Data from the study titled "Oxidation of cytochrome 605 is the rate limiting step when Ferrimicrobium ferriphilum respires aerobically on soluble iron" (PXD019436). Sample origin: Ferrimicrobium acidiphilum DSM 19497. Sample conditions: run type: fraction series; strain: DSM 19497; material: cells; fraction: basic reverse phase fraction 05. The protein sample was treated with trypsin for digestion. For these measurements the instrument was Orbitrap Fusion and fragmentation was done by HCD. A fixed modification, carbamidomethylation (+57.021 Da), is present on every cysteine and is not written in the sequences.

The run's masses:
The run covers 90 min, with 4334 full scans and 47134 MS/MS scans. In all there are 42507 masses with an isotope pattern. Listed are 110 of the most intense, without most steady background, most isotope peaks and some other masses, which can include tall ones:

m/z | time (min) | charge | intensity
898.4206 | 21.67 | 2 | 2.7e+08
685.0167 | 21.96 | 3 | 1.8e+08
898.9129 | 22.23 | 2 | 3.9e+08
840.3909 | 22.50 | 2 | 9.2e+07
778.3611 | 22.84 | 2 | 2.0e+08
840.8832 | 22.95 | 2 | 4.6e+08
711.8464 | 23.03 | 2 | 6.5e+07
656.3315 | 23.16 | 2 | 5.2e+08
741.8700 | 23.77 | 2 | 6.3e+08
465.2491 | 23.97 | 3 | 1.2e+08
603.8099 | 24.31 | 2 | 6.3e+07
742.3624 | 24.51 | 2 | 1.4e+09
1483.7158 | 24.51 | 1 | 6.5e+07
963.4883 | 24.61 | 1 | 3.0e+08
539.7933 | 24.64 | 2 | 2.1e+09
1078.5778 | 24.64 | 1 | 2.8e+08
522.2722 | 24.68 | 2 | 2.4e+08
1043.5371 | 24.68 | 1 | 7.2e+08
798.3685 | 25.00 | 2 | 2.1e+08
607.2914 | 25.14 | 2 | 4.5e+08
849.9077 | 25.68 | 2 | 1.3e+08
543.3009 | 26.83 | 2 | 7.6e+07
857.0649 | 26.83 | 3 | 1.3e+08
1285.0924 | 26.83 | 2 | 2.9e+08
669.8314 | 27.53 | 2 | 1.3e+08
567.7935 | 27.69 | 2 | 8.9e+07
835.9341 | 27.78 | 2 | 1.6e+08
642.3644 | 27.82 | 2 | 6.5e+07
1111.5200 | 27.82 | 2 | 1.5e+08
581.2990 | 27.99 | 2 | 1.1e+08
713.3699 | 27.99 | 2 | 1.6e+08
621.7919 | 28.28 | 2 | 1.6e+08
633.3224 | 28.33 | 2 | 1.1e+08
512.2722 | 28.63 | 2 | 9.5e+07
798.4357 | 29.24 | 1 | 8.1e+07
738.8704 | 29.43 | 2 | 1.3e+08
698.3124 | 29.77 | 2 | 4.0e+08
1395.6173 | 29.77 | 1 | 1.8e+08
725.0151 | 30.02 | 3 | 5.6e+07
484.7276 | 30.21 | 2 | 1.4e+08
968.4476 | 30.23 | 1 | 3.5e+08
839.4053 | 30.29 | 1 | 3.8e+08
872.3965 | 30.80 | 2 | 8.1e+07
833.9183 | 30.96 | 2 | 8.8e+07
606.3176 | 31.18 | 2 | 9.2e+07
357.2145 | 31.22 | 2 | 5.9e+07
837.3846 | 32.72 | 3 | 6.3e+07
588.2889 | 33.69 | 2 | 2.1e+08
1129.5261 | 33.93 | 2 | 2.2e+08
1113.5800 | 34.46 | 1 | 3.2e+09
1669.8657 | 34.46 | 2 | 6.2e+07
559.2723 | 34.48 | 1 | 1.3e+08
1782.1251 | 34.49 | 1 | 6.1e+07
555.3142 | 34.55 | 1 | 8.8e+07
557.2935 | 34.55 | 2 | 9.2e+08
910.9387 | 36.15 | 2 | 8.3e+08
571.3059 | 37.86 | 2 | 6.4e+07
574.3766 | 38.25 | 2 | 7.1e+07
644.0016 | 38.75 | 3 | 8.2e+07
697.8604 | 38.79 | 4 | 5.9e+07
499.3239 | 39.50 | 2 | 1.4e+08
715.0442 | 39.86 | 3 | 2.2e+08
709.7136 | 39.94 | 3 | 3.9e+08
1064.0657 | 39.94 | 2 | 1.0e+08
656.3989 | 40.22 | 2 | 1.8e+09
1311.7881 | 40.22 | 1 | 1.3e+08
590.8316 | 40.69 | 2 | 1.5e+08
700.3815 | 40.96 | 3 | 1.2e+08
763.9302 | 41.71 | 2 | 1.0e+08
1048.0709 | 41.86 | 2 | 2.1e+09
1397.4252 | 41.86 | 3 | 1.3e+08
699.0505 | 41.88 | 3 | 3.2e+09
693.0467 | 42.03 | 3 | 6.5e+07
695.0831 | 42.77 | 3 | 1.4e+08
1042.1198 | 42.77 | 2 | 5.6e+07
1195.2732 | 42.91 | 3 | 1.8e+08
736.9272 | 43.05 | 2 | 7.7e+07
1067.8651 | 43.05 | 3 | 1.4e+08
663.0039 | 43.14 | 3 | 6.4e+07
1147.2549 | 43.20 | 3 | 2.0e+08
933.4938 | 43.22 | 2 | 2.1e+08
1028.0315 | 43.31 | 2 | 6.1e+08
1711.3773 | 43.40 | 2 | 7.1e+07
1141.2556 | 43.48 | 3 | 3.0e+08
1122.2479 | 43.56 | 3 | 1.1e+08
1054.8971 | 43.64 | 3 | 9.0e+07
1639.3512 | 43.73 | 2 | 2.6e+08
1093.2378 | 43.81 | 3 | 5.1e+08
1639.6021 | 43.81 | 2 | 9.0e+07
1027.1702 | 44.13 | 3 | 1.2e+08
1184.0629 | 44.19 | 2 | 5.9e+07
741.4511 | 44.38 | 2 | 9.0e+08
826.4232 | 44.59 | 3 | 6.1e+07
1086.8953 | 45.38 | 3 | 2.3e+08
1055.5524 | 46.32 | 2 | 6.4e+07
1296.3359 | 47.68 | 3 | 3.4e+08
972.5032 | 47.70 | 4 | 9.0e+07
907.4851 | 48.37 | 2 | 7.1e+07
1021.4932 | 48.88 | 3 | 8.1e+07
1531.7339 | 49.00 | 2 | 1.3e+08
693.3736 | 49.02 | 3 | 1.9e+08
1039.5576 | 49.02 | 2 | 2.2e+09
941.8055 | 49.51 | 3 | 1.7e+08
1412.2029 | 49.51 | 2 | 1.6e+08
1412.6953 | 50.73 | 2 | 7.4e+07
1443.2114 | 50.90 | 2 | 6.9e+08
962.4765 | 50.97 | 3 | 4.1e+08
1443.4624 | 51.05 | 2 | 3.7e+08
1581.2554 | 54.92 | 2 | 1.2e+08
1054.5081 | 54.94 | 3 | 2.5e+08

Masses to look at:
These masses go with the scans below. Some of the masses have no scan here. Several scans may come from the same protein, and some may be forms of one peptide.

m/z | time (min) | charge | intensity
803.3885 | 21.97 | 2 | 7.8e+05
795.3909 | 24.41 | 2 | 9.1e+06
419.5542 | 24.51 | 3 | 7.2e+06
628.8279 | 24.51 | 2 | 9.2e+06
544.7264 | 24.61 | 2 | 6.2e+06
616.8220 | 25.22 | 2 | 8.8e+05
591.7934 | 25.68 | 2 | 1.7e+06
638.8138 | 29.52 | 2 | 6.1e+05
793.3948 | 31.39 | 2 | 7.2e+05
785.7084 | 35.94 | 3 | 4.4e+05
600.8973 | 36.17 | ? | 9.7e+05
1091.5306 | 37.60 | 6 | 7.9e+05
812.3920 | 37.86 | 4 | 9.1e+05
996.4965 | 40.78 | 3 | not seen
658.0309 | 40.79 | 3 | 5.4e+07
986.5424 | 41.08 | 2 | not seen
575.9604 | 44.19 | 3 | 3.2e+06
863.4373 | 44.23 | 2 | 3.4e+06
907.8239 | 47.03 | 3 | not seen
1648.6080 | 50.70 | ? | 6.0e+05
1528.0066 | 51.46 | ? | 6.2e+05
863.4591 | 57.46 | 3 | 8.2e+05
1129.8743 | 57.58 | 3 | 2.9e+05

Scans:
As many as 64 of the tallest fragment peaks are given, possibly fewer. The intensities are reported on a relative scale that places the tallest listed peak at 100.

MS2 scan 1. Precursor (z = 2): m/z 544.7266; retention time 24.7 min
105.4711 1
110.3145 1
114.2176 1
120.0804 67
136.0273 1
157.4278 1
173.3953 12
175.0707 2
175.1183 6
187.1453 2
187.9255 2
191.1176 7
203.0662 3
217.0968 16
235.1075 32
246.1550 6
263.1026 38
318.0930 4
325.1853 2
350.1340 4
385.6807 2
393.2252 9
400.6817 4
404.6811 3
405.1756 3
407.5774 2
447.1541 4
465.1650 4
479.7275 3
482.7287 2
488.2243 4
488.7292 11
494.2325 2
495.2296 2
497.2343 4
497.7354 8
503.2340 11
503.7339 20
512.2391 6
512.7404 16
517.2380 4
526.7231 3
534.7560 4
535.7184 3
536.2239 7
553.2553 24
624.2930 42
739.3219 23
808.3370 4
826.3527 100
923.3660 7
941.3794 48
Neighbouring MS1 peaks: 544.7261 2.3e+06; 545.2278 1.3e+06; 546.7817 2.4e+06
Fragment matches:
y1 175.1183
y2 246.1550
y3 393.2252
y4 553.2553
y5 624.2930
y6 739.3219
y7 826.3527
y8 941.3794
b2 263.1026
b3 350.1340
b4 465.1650
y7-H2O 808.3370
y8-H2O 923.3660
b4-H2O 447.1541
a2 235.1075
parent-H2O²⁺ 535.7184
internal-DS-CO 175.0707
internal-DS 203.0662
internal-DSD 318.0930
imm(F) 120.0804
Candidate sequences:
1. FDSDACFAR, firm

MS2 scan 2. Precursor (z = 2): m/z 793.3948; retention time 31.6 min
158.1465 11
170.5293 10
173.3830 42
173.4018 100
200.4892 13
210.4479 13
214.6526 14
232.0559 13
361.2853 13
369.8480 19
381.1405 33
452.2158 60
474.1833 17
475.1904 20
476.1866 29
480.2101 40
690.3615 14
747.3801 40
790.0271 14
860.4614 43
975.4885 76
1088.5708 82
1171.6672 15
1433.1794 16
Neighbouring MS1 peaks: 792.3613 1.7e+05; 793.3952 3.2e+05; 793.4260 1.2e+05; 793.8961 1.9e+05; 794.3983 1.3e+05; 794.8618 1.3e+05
Fragment matches:
y7 690.3615
y8 747.3801
y9 860.4614
y10 975.4885
y11 1088.5708
b4-H2O 381.1405
b5-H2O 480.2101
Candidate sequences:
1. EPDGVLDLGNSGTGVR, good

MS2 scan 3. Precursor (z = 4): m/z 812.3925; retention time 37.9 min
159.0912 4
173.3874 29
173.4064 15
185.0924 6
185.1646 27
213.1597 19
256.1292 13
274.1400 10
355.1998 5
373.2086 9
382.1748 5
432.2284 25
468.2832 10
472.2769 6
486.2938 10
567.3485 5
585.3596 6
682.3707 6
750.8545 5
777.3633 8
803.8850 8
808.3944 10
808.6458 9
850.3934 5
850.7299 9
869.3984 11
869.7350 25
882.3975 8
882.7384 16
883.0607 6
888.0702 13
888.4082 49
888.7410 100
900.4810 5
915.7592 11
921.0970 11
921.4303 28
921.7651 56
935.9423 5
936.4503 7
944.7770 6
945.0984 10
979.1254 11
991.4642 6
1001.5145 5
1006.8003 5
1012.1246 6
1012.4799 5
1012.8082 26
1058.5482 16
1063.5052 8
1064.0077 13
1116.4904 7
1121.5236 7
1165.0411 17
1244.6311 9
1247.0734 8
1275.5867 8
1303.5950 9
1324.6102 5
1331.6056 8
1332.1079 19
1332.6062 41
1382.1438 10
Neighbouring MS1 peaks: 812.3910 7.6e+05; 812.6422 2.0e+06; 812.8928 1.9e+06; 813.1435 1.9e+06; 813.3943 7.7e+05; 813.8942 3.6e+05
Fragment matches: -
Candidate sequences: not identified

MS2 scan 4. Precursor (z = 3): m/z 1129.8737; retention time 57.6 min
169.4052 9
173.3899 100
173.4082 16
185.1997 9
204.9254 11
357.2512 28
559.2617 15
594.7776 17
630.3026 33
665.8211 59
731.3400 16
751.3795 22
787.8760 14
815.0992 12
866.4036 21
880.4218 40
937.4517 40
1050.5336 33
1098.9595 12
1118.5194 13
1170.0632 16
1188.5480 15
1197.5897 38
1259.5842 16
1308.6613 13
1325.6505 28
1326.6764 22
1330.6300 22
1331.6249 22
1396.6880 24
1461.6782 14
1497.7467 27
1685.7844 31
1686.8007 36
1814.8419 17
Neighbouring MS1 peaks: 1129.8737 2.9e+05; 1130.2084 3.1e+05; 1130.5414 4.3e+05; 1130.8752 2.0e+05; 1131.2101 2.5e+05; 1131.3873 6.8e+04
Fragment matches:
y3 357.2512
y6 751.3795
y7 866.4036
y8 937.4517
y9 1050.5336
y10 1197.5897
y11 1325.6505
y12 1396.6880
y13 1497.7467
y15 1685.7844
b11 1188.5480
b12 1259.5842
b13 1330.6300
b14 1461.6782
b13 M+1 1331.6249
y15 M+1 1686.8007
Candidate sequences:
1. LPNEVSYDQAAAAMLQGMTAQFLADSCFPLK, good
2. PLNEVSYDQAAAAMLQGMTAQFLADSCFPLK, speculative
The peaks leave doubt about the order of one residue pair.

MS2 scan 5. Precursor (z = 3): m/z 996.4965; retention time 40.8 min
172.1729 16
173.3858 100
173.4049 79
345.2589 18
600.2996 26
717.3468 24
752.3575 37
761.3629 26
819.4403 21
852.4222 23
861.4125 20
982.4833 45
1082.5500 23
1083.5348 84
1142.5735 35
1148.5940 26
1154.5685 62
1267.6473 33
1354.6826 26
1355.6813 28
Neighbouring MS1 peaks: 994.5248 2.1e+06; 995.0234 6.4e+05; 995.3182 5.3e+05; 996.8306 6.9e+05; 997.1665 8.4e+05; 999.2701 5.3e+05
Fragment matches:
y8 982.4833
y9 1083.5348
y10 1154.5685
y11 1267.6473
y12 1354.6826
b10 1142.5735
b11²⁺ 600.2996
b13²⁺ 717.3468
b14-NH3²⁺ 752.3575
y12 M+1 1355.6813
Candidate sequences:
1. NVFTHTNSIQGYASLSLATYNN[Deamidated]LTQTK, speculative
2. NVFTHTNSIQGYASLSLATYNNLTQ[Deamidated]TK, speculative
3. NVFTHTNSIQGYASLSLATYN[Deamidated]NLTQTK, speculative
Same sequence; the site is what is uncertain.

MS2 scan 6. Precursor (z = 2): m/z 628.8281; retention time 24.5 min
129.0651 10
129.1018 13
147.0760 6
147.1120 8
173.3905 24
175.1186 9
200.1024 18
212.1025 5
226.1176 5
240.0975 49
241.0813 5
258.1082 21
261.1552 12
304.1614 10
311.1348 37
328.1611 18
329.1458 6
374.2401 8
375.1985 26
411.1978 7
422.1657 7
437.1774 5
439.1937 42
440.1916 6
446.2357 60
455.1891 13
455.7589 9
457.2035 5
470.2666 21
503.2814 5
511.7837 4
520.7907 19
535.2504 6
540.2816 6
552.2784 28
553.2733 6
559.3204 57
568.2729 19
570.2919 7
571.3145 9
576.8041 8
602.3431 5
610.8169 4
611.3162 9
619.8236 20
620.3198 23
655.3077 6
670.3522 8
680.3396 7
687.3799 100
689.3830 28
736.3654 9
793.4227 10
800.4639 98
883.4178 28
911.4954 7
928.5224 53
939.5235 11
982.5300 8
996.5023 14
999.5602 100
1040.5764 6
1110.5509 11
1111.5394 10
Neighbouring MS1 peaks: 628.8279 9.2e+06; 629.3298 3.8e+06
Fragment matches:
y1 147.1120
y2 261.1552
y3 374.2401
y4 503.2814
y5 602.3431
y6 689.3830
y8 939.5235
y8²⁺ 470.2666
y9 1040.5764
y9²⁺ 520.7907
y10²⁺ 571.3145
b4 455.1891
b5 568.2729
b6 655.3077
b6²⁺ 328.1611
b8 883.4178
b9 996.5023
b10 1110.5509
y1-H2O 129.1018
y9-H2O²⁺ 511.7837
b4-H2O 437.1774
b7-H2O 736.3654
a5 540.2816
parent-H2O²⁺ 619.8236
parent-NH3²⁺ 620.3198
Candidate sequences:
1. DTTHLSVELNK, firm
Looks chimeric with: EQAQLQIAAER [z=2] - y1 175.1186, b2 258.1082, y2 304.1614, b3 329.1458, y3 375.1985, y4 446.2357, b4 457.2035, y5 559.3204, b5 570.2919, y6 687.3799, y7 800.4639, y8 928.5224, y9 999.5602

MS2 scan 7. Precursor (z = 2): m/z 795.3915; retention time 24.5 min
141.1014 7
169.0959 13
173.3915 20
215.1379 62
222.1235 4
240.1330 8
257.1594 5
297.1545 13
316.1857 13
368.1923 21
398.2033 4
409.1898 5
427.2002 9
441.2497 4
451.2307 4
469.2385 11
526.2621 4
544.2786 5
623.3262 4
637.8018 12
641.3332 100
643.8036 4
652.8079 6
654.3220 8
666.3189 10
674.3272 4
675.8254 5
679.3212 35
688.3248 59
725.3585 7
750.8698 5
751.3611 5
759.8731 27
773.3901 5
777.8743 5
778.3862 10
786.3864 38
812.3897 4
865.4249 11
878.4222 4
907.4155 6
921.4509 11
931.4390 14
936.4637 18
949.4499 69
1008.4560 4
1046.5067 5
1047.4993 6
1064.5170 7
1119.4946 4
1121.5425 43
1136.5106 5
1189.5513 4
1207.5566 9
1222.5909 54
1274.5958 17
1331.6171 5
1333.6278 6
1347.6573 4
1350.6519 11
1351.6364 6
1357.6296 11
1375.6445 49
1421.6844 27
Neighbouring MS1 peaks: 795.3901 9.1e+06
Fragment matches:
y2 215.1379
y3 316.1857
y5 544.2786
y6 641.3332
y7 778.3862
y8 865.4249
y9 936.4637
y10 1064.5170
y11 1121.5425
y12 1222.5909
y13 1350.6519
y13²⁺ 675.8254
y14 1421.6844
y15²⁺ 759.8731
b2 169.0959
b3 240.1330
b4 368.1923
b5 469.2385
b6 526.2621
b7 654.3220
b8 725.3585
b9 812.3897
b10 949.4499
b11 1046.5067
b13 1274.5958
b13²⁺ 637.8018
b14 1375.6445
b14²⁺ 688.3248
y6-H2O 623.3262
y10-NH3 1047.4993
y13-NH3 1333.6278
y15-H2O²⁺ 750.8698
y15-NH3²⁺ 751.3611
b3-H2O 222.1235
b5-H2O 451.2307
b10-H2O 931.4390
b14-H2O 1357.6296
b14-H2O²⁺ 679.3212
a2 141.1014
a10 921.4509
parent-H2O²⁺ 786.3864
internal-PAQ 297.1545
internal-PAQT 398.2033
internal-PPMT 427.2002
Candidate sequences:
1. APAQTGQASHPPMTPV, firm

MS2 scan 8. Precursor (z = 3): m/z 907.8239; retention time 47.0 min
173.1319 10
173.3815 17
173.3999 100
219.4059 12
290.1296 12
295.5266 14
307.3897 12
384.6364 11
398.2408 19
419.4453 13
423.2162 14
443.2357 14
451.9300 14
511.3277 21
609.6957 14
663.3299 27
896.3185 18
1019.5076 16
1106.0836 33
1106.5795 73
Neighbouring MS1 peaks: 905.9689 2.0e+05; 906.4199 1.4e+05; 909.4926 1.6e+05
Fragment matches:
y4 443.2357
y6 663.3299
y10 1019.5076
y23²⁺ 1106.0836
b4 398.2408
b5 511.3277
y23²⁺ M+1 1106.5795
Candidate sequences:
1. LNVAIPPSSSPSILGVLGGDLAGYPNGR, tentative

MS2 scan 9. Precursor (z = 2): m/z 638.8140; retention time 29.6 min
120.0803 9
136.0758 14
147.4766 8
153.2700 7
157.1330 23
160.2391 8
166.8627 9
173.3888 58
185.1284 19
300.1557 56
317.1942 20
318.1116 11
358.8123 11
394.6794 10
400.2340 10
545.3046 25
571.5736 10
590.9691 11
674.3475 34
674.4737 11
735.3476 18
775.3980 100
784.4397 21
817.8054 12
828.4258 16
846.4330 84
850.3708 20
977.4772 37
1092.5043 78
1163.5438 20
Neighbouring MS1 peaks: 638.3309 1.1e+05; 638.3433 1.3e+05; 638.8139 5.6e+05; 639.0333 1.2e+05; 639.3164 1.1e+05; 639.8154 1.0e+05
Fragment matches:
y3 317.1942
y5 545.3046
y6 674.3475
y7 775.3980
y8 846.4330
y9 977.4772
y10 1092.5043
y11 1163.5438
b2 185.1284
b3 300.1557
y8-H2O 828.4258
a2 157.1330
internal-ADM 318.1116
Candidate sequences:
1. LADMATQ[Deamidated]IDAAR, firm

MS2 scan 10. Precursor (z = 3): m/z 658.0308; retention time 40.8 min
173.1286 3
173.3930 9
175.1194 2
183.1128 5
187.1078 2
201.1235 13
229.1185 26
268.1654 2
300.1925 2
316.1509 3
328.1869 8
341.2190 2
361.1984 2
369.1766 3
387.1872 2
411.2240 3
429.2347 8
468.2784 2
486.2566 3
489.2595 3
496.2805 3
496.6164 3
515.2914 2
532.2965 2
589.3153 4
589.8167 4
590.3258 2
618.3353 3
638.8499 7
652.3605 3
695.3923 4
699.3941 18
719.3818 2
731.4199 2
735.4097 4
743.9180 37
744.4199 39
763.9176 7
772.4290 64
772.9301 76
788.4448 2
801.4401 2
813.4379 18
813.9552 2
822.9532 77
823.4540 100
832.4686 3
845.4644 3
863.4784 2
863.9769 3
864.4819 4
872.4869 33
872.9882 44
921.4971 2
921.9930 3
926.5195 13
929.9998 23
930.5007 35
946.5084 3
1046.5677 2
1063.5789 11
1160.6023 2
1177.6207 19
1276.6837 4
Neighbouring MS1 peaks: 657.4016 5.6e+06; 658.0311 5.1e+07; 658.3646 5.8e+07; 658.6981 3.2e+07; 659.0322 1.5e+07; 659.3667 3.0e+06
Fragment matches:
y1 175.1194
y2 361.1984
y3 489.2595
y5 699.3941
y6 813.4379
y7 926.5195
y8 1063.5789
y8²⁺ 532.2965
y9 1177.6207
y9²⁺ 589.3153
y10 1276.6837
y10²⁺ 638.8499
y11²⁺ 695.3923
y12²⁺ 743.9180
y13²⁺ 772.4290
y14²⁺ 822.9532
y15²⁺ 872.4869
y16²⁺ 929.9998
b2 229.1185
b3 328.1869
b4 429.2347
b5 486.2566
b10 1046.5677
y9-NH3 1160.6023
y12-NH3²⁺ 735.4097
y13-NH3²⁺ 763.9176
y14-H2O²⁺ 813.9552
y15-H2O²⁺ 863.4784
y15-NH3²⁺ 863.9769
b4-H2O 411.2240
a2 201.1235
a3 300.1925
parent-NH3³⁺ 652.3605
internal-GPL 268.1654
internal-DVT 316.1509
y9²⁺ M+1 589.8167
y12²⁺ M+1 744.4199
y13²⁺ M+1 772.9301
y14²⁺ M+1 823.4540
y15-NH3²⁺ M+1 864.4819
y15²⁺ M+1 872.9882
y16²⁺ M+1 930.5007
Candidate sequences:
1. LDVTGPLVNHLNPLQWR, firm

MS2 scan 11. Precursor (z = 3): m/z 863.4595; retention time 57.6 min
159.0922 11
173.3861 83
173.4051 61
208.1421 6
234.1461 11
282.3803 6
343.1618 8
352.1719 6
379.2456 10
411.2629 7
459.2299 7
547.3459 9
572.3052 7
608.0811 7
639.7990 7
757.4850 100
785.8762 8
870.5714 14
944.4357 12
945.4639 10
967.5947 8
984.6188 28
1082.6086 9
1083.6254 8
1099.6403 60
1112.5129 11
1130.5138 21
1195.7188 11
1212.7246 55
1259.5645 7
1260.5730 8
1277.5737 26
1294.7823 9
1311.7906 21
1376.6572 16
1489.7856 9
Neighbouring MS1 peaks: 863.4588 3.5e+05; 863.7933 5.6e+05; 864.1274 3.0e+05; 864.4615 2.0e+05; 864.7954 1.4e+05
Fragment matches:
y2 234.1461
y5 547.3459
y7 757.4850
y7²⁺ 379.2456
y8 870.5714
y9 984.6188
y10 1099.6403
y11 1212.7246
y12 1311.7906
b7 572.3052
b11 944.4357
b12 1130.5138
b13 1277.5737
b14 1376.6572
y9-NH3 967.5947
y10-NH3 1082.6086
b12-H2O 1112.5129
b13-H2O 1259.5645
internal-IDN 343.1618
internal-LPLS 411.2629
imm(W) 159.0922
b13-H2O M+1 1260.5730
Candidate sequences:
1. STAGAALEDAGWFVIDNLPLSLISK, good

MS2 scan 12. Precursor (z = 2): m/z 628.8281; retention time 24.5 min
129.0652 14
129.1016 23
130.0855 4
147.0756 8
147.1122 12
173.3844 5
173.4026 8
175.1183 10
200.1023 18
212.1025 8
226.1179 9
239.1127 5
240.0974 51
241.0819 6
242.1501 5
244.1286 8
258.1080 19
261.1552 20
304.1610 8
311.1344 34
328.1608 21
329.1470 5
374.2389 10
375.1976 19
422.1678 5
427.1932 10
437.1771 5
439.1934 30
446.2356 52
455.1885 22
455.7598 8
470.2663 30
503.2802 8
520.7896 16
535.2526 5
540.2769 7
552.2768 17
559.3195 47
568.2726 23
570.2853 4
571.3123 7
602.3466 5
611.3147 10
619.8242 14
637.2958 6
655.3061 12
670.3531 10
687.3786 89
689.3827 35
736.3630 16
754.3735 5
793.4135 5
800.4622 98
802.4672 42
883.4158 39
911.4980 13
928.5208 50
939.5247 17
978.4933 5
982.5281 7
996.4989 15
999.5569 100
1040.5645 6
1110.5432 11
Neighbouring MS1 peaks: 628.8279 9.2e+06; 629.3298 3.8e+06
Same precursor as scan 6 and at about the same time. The peaks in common include that scan's y4, y5, y6, y8, y8²⁺, y9, y9²⁺ and y10²⁺.
Fragment matches:
y1 147.1122
y2 261.1552
y3 374.2389
y4 503.2802
y5 602.3466
y6 689.3827
y7 802.4672
y8 939.5247
y8²⁺ 470.2663
y9 1040.5645
y9²⁺ 520.7896
y10²⁺ 571.3123
b4 455.1885
b5 568.2726
b6 655.3061
b7 754.3735
b8 883.4158
b9 996.4989
b10 1110.5432
y1-H2O 129.1016
y1-NH3 130.0855
y2-NH3 244.1286
b4-H2O 437.1771
b6-H2O 637.2958
b7-H2O 736.3630
b9-H2O 978.4933
a4 427.1932
a5 540.2769
parent-H2O²⁺ 619.8242
Candidate sequences:
1. DTTHLSVELNK, firm
Looks chimeric with: EQAQLQIAAER [z=2] - y1 175.1183, b2 258.1080, y2 304.1610, b3 329.1470, y3 375.1976, y4 446.2356, y5 559.3195, b5 570.2853, y6 687.3786, y7 800.4622, y8 928.5208, y9 999.5569

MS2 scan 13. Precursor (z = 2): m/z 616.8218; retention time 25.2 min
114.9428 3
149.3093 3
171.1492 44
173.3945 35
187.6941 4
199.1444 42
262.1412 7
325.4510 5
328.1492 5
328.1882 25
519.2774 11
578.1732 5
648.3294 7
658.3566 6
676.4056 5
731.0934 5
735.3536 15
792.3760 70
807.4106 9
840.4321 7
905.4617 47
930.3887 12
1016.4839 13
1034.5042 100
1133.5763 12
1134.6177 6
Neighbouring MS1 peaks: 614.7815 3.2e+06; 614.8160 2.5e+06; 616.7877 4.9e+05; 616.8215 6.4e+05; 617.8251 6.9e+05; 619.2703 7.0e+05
Fragment matches:
y2 262.1412
y5 519.2774
y6 648.3294
y7 735.3536
y8 792.3760
y9 905.4617
y10 1034.5042
y11 1133.5763
b2 199.1444
b3 328.1882
y10-H2O 1016.4839
a2 171.1492
Candidate sequences:
1. VVELGSQ[Deamidated]GSIDK, firm

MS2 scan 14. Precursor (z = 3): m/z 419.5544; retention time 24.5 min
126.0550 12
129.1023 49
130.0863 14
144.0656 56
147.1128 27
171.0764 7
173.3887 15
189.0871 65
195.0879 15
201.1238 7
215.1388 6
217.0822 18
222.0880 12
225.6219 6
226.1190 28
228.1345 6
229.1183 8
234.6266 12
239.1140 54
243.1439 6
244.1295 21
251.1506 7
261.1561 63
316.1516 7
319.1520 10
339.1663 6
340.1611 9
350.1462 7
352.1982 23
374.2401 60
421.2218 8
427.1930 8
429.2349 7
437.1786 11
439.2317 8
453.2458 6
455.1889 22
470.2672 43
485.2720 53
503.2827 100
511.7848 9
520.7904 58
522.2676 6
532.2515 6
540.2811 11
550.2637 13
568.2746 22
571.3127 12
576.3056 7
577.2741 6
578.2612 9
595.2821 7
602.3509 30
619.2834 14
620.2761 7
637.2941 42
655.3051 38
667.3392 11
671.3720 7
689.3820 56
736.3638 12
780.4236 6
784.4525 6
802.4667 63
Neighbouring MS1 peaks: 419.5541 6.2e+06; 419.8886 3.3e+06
Same neutral mass as scan 6, at another charge and at about the same time. The peaks in common include scan 6's y2, y3, y4, y5, y6, y8²⁺, y9²⁺ and y10²⁺.
Fragment matches:
y1 147.1128
y2 261.1561
y3 374.2401
y4 503.2827
y5 602.3509
y6 689.3820
y7 802.4667
y8²⁺ 470.2672
y9²⁺ 520.7904
y10²⁺ 571.3127
b2 217.0822
b4 455.1889
b5 568.2746
b6 655.3051
y1-H2O 129.1023
y1-NH3 130.0863
y2-H2O 243.1439
y2-NH3 244.1295
y4-H2O 485.2720
y6-H2O 671.3720
y7-H2O 784.4525
y9-H2O²⁺ 511.7848
b4-H2O 437.1786
b5-H2O 550.2637
b6-H2O 637.2941
b6-H2O²⁺ 319.1520
b7-H2O 736.3638
a2 189.0871
a4 427.1930
a5 540.2811
internal-LS 201.1238
internal-LN 228.1345
internal-VE 229.1183
internal-TH 239.1140
internal-HL 251.1506
internal-SVE 316.1516
internal-TTH 340.1611
internal-THL 352.1982
internal-LSVE 429.2349
internal-THLS 439.2317
internal-TTHL 453.2458
Candidate sequences:
1. DTTHLSVELNK, firm

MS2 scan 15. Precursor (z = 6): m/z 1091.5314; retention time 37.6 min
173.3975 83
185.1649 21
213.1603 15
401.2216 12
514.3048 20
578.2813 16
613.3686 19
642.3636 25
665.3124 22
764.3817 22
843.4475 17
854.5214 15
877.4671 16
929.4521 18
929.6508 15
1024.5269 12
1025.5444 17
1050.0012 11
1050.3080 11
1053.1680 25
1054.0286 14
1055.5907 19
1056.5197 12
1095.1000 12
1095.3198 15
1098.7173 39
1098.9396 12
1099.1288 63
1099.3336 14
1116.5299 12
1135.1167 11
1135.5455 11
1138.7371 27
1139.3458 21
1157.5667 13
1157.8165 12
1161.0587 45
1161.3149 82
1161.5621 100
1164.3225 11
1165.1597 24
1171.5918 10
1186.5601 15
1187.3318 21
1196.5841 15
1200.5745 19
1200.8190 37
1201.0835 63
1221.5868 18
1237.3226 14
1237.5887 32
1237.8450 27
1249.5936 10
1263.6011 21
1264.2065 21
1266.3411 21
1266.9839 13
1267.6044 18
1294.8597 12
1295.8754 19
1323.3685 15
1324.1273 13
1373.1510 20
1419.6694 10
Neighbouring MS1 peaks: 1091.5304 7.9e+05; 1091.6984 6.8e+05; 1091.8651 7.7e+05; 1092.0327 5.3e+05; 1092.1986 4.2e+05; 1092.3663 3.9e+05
Fragment matches: -
Candidate sequences: unidentified

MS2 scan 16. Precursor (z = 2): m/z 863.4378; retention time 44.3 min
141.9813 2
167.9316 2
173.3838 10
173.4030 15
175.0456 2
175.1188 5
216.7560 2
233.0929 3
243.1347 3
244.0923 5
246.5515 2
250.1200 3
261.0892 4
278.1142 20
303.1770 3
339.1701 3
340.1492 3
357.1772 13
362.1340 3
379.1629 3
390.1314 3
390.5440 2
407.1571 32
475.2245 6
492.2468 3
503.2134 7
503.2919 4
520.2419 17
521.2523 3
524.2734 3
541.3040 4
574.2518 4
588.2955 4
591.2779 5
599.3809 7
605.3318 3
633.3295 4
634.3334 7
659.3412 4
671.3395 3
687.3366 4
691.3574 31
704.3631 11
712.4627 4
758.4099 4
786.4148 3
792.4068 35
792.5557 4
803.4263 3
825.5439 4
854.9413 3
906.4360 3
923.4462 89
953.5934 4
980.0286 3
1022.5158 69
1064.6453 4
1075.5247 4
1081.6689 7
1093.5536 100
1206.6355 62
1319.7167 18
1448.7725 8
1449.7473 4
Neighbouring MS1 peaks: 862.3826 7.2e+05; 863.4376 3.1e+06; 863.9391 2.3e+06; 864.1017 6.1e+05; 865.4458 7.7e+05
Fragment matches:
y1 175.1188
y2 303.1770
y4 503.2919
y5 634.3334
y6 691.3574
y7 792.4068
y8 923.4462
y9 1022.5158
y10 1093.5536
y11 1206.6355
y12 1319.7167
y13 1448.7725
b2 278.1142
b3 407.1571
b4 520.2419
b5 633.3295
b6 704.3631
b7 803.4263
b2-NH3 261.0892
b3-NH3 390.1314
b4-NH3 503.2134
b6-NH3 687.3366
b7-NH3 786.4148
b10-NH3 1075.5247
a2 250.1200
a3 379.1629
a4 492.2468
a5 605.3318
internal-EL 243.1347
internal-NE 244.0923
internal-NEL-H2O 339.1701
internal-NEL 357.1772
Candidate sequences:
1. YNELLAVMTGMTVQR, firm

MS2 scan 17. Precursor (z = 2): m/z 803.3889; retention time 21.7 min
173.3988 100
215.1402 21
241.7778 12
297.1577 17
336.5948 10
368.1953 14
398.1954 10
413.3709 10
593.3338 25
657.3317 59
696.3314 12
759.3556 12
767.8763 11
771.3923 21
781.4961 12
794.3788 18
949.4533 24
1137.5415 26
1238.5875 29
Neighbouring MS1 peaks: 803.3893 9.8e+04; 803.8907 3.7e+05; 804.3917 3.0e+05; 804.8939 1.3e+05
Against scan 7, this peptide measures about 15.99 Da heavier. Recurring here: scan 7's b4, b10 and y2. Moved by the same mass, divided by the ion's charge: scan 7's b14²⁺ to 696.3314, y6 to 657.3317, y11 to 1137.5415, y12 to 1238.5875, y15²⁺ to 767.8763.
Fragment matches:
y2 215.1402
y6 657.3317
y11 1137.5415
y12 1238.5875
y15²⁺ 767.8763
b4 368.1953
b10 949.4533
b14²⁺ 696.3314
y6-CH4SO 593.3338
y15-NH3²⁺ 759.3556
parent-CH4SO²⁺ 771.3923
internal-PAQ 297.1577
Candidate sequences:
1. APAQTGQASHPPM[Oxidation]TPV, good

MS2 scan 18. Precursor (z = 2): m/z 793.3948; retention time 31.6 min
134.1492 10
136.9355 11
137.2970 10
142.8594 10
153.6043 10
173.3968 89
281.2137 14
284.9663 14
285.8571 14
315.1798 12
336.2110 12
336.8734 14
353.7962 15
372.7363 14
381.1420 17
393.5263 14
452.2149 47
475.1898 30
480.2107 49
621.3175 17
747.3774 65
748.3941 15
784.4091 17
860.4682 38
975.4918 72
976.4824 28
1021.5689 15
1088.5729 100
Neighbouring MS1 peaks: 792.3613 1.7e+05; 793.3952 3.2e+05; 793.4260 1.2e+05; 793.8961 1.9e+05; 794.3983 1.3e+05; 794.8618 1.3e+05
The same precursor as scan 2 and at about the same time. Shared peaks include that scan's y8, y9, y10 and y11.
Fragment matches:
y8 747.3774
y9 860.4682
y10 975.4918
y11 1088.5729
b4-H2O 381.1420
b5-H2O 480.2107
Candidate sequences:
1. EPDGVLDLGNSGTGVR, good

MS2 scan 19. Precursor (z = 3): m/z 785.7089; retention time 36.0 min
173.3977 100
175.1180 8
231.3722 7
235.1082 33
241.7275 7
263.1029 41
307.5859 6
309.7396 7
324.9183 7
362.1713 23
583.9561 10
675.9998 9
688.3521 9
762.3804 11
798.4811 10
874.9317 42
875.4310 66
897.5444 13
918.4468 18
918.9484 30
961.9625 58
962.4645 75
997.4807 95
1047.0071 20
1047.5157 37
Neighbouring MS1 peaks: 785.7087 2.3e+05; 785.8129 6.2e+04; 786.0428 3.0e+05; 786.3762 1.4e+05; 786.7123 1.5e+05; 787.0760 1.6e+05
Fragment matches:
y1 175.1180
y6 688.3521
y15²⁺ 874.9317
y16²⁺ 918.4468
y17²⁺ 961.9625
y18²⁺ 997.4807
y19²⁺ 1047.0071
b2 263.1029
b3 362.1713
a2 235.1082
y15²⁺ M+1 875.4310
y16²⁺ M+1 918.9484
y17²⁺ M+1 962.4645
y19²⁺ M+1 1047.5157
Candidate sequences:
1. DFVASSPEGERYESIAAEIER, good

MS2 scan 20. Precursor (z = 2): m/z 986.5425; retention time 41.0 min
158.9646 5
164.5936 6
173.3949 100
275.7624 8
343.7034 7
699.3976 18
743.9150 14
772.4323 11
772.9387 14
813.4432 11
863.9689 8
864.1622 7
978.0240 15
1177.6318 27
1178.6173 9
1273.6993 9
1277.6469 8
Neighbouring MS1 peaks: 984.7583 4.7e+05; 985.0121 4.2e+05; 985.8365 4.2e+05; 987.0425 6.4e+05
Same neutral mass as scan 10, at another charge and at about the same time. The peaks in common include that scan's y5, y6, y9, y12²⁺ and y13²⁺.
Fragment matches:
y5 699.3976
y6 813.4432
y9 1177.6318
y12²⁺ 743.9150
y13²⁺ 772.4323
b12 1273.6993
y13²⁺ M+1 772.9387
Candidate sequences:
1. LDVTGPLVNHLNPLQWR, good

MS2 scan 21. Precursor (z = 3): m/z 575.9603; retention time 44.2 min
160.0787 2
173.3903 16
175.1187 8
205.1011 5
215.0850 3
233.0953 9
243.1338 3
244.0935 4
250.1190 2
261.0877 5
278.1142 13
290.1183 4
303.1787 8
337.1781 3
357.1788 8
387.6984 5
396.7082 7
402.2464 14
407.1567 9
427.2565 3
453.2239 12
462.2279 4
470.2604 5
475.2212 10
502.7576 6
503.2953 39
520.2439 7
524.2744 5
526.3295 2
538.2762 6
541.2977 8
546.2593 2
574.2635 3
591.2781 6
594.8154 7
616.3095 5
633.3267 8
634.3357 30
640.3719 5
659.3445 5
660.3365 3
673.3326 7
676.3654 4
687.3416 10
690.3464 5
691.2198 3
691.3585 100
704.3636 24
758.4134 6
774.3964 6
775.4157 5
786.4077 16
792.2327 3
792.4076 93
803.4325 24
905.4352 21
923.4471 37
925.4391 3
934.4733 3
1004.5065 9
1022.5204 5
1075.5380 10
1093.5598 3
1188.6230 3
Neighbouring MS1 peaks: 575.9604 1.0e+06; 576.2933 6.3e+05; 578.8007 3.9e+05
The same neutral mass as scan 16, in a different charge state and at about the same time. The peaks in common include that scan's y2, y4, y5, y6, y7, y8, y9 and y10.
Fragment matches:
y1 175.1187
y2 303.1787
y3 402.2464
y4 503.2953
y5 634.3357
y6 691.3585
y7 792.4076
y7²⁺ 396.7082
y8 923.4471
y8²⁺ 462.2279
y9 1022.5204
y10 1093.5598
b2 278.1142
b3 407.1567
b4 520.2439
b5 633.3267
b6 704.3636
b7 803.4325
b8 934.4733
y6-H2O²⁺ 337.1781
y7-H2O 774.3964
y7-H2O²⁺ 387.6984
y8-H2O 905.4352
y8-H2O²⁺ 453.2239
y9-H2O 1004.5065
y9-H2O²⁺ 502.7576
y10-H2O 1075.5380
y10-H2O²⁺ 538.2762
y11-H2O 1188.6230
y11-H2O²⁺ 594.8154
b2-NH3 261.0877
b6-NH3 687.3416
b7-NH3 786.4077
a2 250.1190
a6 676.3654
internal-MT-CO 205.1011
internal-MT-H2O 215.0850
internal-MT 233.0953
internal-EL 243.1338
internal-NE 244.0935
internal-MTG 290.1183
internal-NEL 357.1788
internal-ELLA 427.2565
internal-NELL 470.2604
Candidate sequences:
1. YNELLAVMTGMTVQR, firm

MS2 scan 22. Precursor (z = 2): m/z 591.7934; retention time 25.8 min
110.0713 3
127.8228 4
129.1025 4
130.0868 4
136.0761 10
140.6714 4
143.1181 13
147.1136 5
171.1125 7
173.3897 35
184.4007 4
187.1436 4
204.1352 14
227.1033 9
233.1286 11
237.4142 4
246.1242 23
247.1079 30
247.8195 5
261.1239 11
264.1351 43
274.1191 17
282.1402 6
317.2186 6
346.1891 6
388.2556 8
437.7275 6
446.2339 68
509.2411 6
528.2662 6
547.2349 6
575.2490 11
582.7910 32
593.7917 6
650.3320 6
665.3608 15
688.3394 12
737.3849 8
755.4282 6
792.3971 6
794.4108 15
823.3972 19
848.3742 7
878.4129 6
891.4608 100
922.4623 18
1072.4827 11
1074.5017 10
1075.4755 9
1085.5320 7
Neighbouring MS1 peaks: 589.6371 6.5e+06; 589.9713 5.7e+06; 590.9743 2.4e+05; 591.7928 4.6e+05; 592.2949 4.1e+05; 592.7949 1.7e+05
Fragment matches:
y1 147.1136
y2 204.1352
y3 317.2186
y4 388.2556
y6 665.3608
y7 794.4108
y8 891.4608
y8²⁺ 446.2339
y1-H2O 129.1025
y1-NH3 130.0868
y8-NH3²⁺ 437.7275
b2-H2O 274.1191
a2 264.1351
parent-H2O²⁺ 582.7910
internal-LG-CO 143.1181
internal-LG 171.1125
internal-PE 227.1033
internal-YP-CO 233.1286
internal-YP 261.1239
internal-PENYA 575.2490
imm(Y) 136.0761
Candidate sequences:
1. QYPENYALGK, firm

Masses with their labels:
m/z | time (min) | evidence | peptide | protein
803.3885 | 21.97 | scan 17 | APAQTGQASHPPM[Oxidation]TPV | satP
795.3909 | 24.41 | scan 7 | APAQTGQASHPPMTPV | satP
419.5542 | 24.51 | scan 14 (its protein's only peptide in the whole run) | DTTHLSVELNK | DsrE/DsrF-like family protein (A0A0D8FXH7) (rests on one peptide)
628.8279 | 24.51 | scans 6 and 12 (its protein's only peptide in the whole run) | DTTHLSVELNK | DsrE/DsrF-like family protein (A0A0D8FXH7) (rests on one peptide)
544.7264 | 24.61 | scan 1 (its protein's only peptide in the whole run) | FDSDACFAR | Trehalase (A0A0D8FX71) (rests on one peptide)
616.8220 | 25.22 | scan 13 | VVELGSQ[Deamidated]GSIDK | GlmZ(SRNA)-inactivating NTPase (A0A0D8FV89)
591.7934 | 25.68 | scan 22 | QYPENYALGK | murF
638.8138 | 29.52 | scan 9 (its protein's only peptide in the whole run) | LADMATQ[Deamidated]IDAAR | acdA4 (rests on one peptide)
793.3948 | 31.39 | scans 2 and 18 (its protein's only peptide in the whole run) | EPDGVLDLGNSGTGVR | aroA1 (rests on one peptide)
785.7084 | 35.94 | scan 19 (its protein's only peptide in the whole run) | DFVASSPEGERYESIAAEIER | aroH1 (rests on one peptide)
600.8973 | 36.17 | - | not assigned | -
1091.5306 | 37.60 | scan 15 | not assigned | -
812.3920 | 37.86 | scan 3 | not assigned | -
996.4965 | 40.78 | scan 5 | NVFTHTNSIQGYASLSLATYNN[Deamidated]LTQTK (site uncertain) | Bacterial membrane protein YfhO (A0A0D8FXK0)
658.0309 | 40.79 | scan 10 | LDVTGPLVNHLNPLQWR | Bacterial membrane protein YfhO (A0A0D8FXK0)
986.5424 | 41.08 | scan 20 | LDVTGPLVNHLNPLQWR | Bacterial membrane protein YfhO (A0A0D8FXK0)
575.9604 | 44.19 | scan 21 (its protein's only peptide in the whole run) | YNELLAVMTGMTVQR | DSBA-like thioredoxin domain protein (A0A0D8FY52) (rests on one peptide)
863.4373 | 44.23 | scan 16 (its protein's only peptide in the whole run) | YNELLAVMTGMTVQR | DSBA-like thioredoxin domain protein (A0A0D8FY52) (rests on one peptide)
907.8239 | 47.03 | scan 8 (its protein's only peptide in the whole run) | LNVAIPPSSSPSILGVLGGDLAGYPNGR (uncertain) | DUF4331 domain-containing protein (A0A0D8FVY5), if the peptide is right (rests on one peptide)
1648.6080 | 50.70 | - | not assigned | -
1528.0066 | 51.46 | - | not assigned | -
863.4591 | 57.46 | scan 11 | STAGAALEDAGWFVIDNLPLSLISK | GlmZ(SRNA)-inactivating NTPase (A0A0D8FV89)
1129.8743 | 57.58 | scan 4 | LPNEVSYDQAAAAMLQGMTAQFLADSCFPLK | qorA

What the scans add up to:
- Scans 5, 10 and 20: 2 peptides of Bacterial membrane protein YfhO (FEAC_03120, A0A0D8FXK0). These scans cover residues 556-582 and 728-744 of its 874 residues.
- Scans 11 and 13: 2 peptides of GlmZ(SRNA)-inactivating NTPase (FEAC_13560, A0A0D8FV89). These scans cover residues 16-52 of its 284 residues.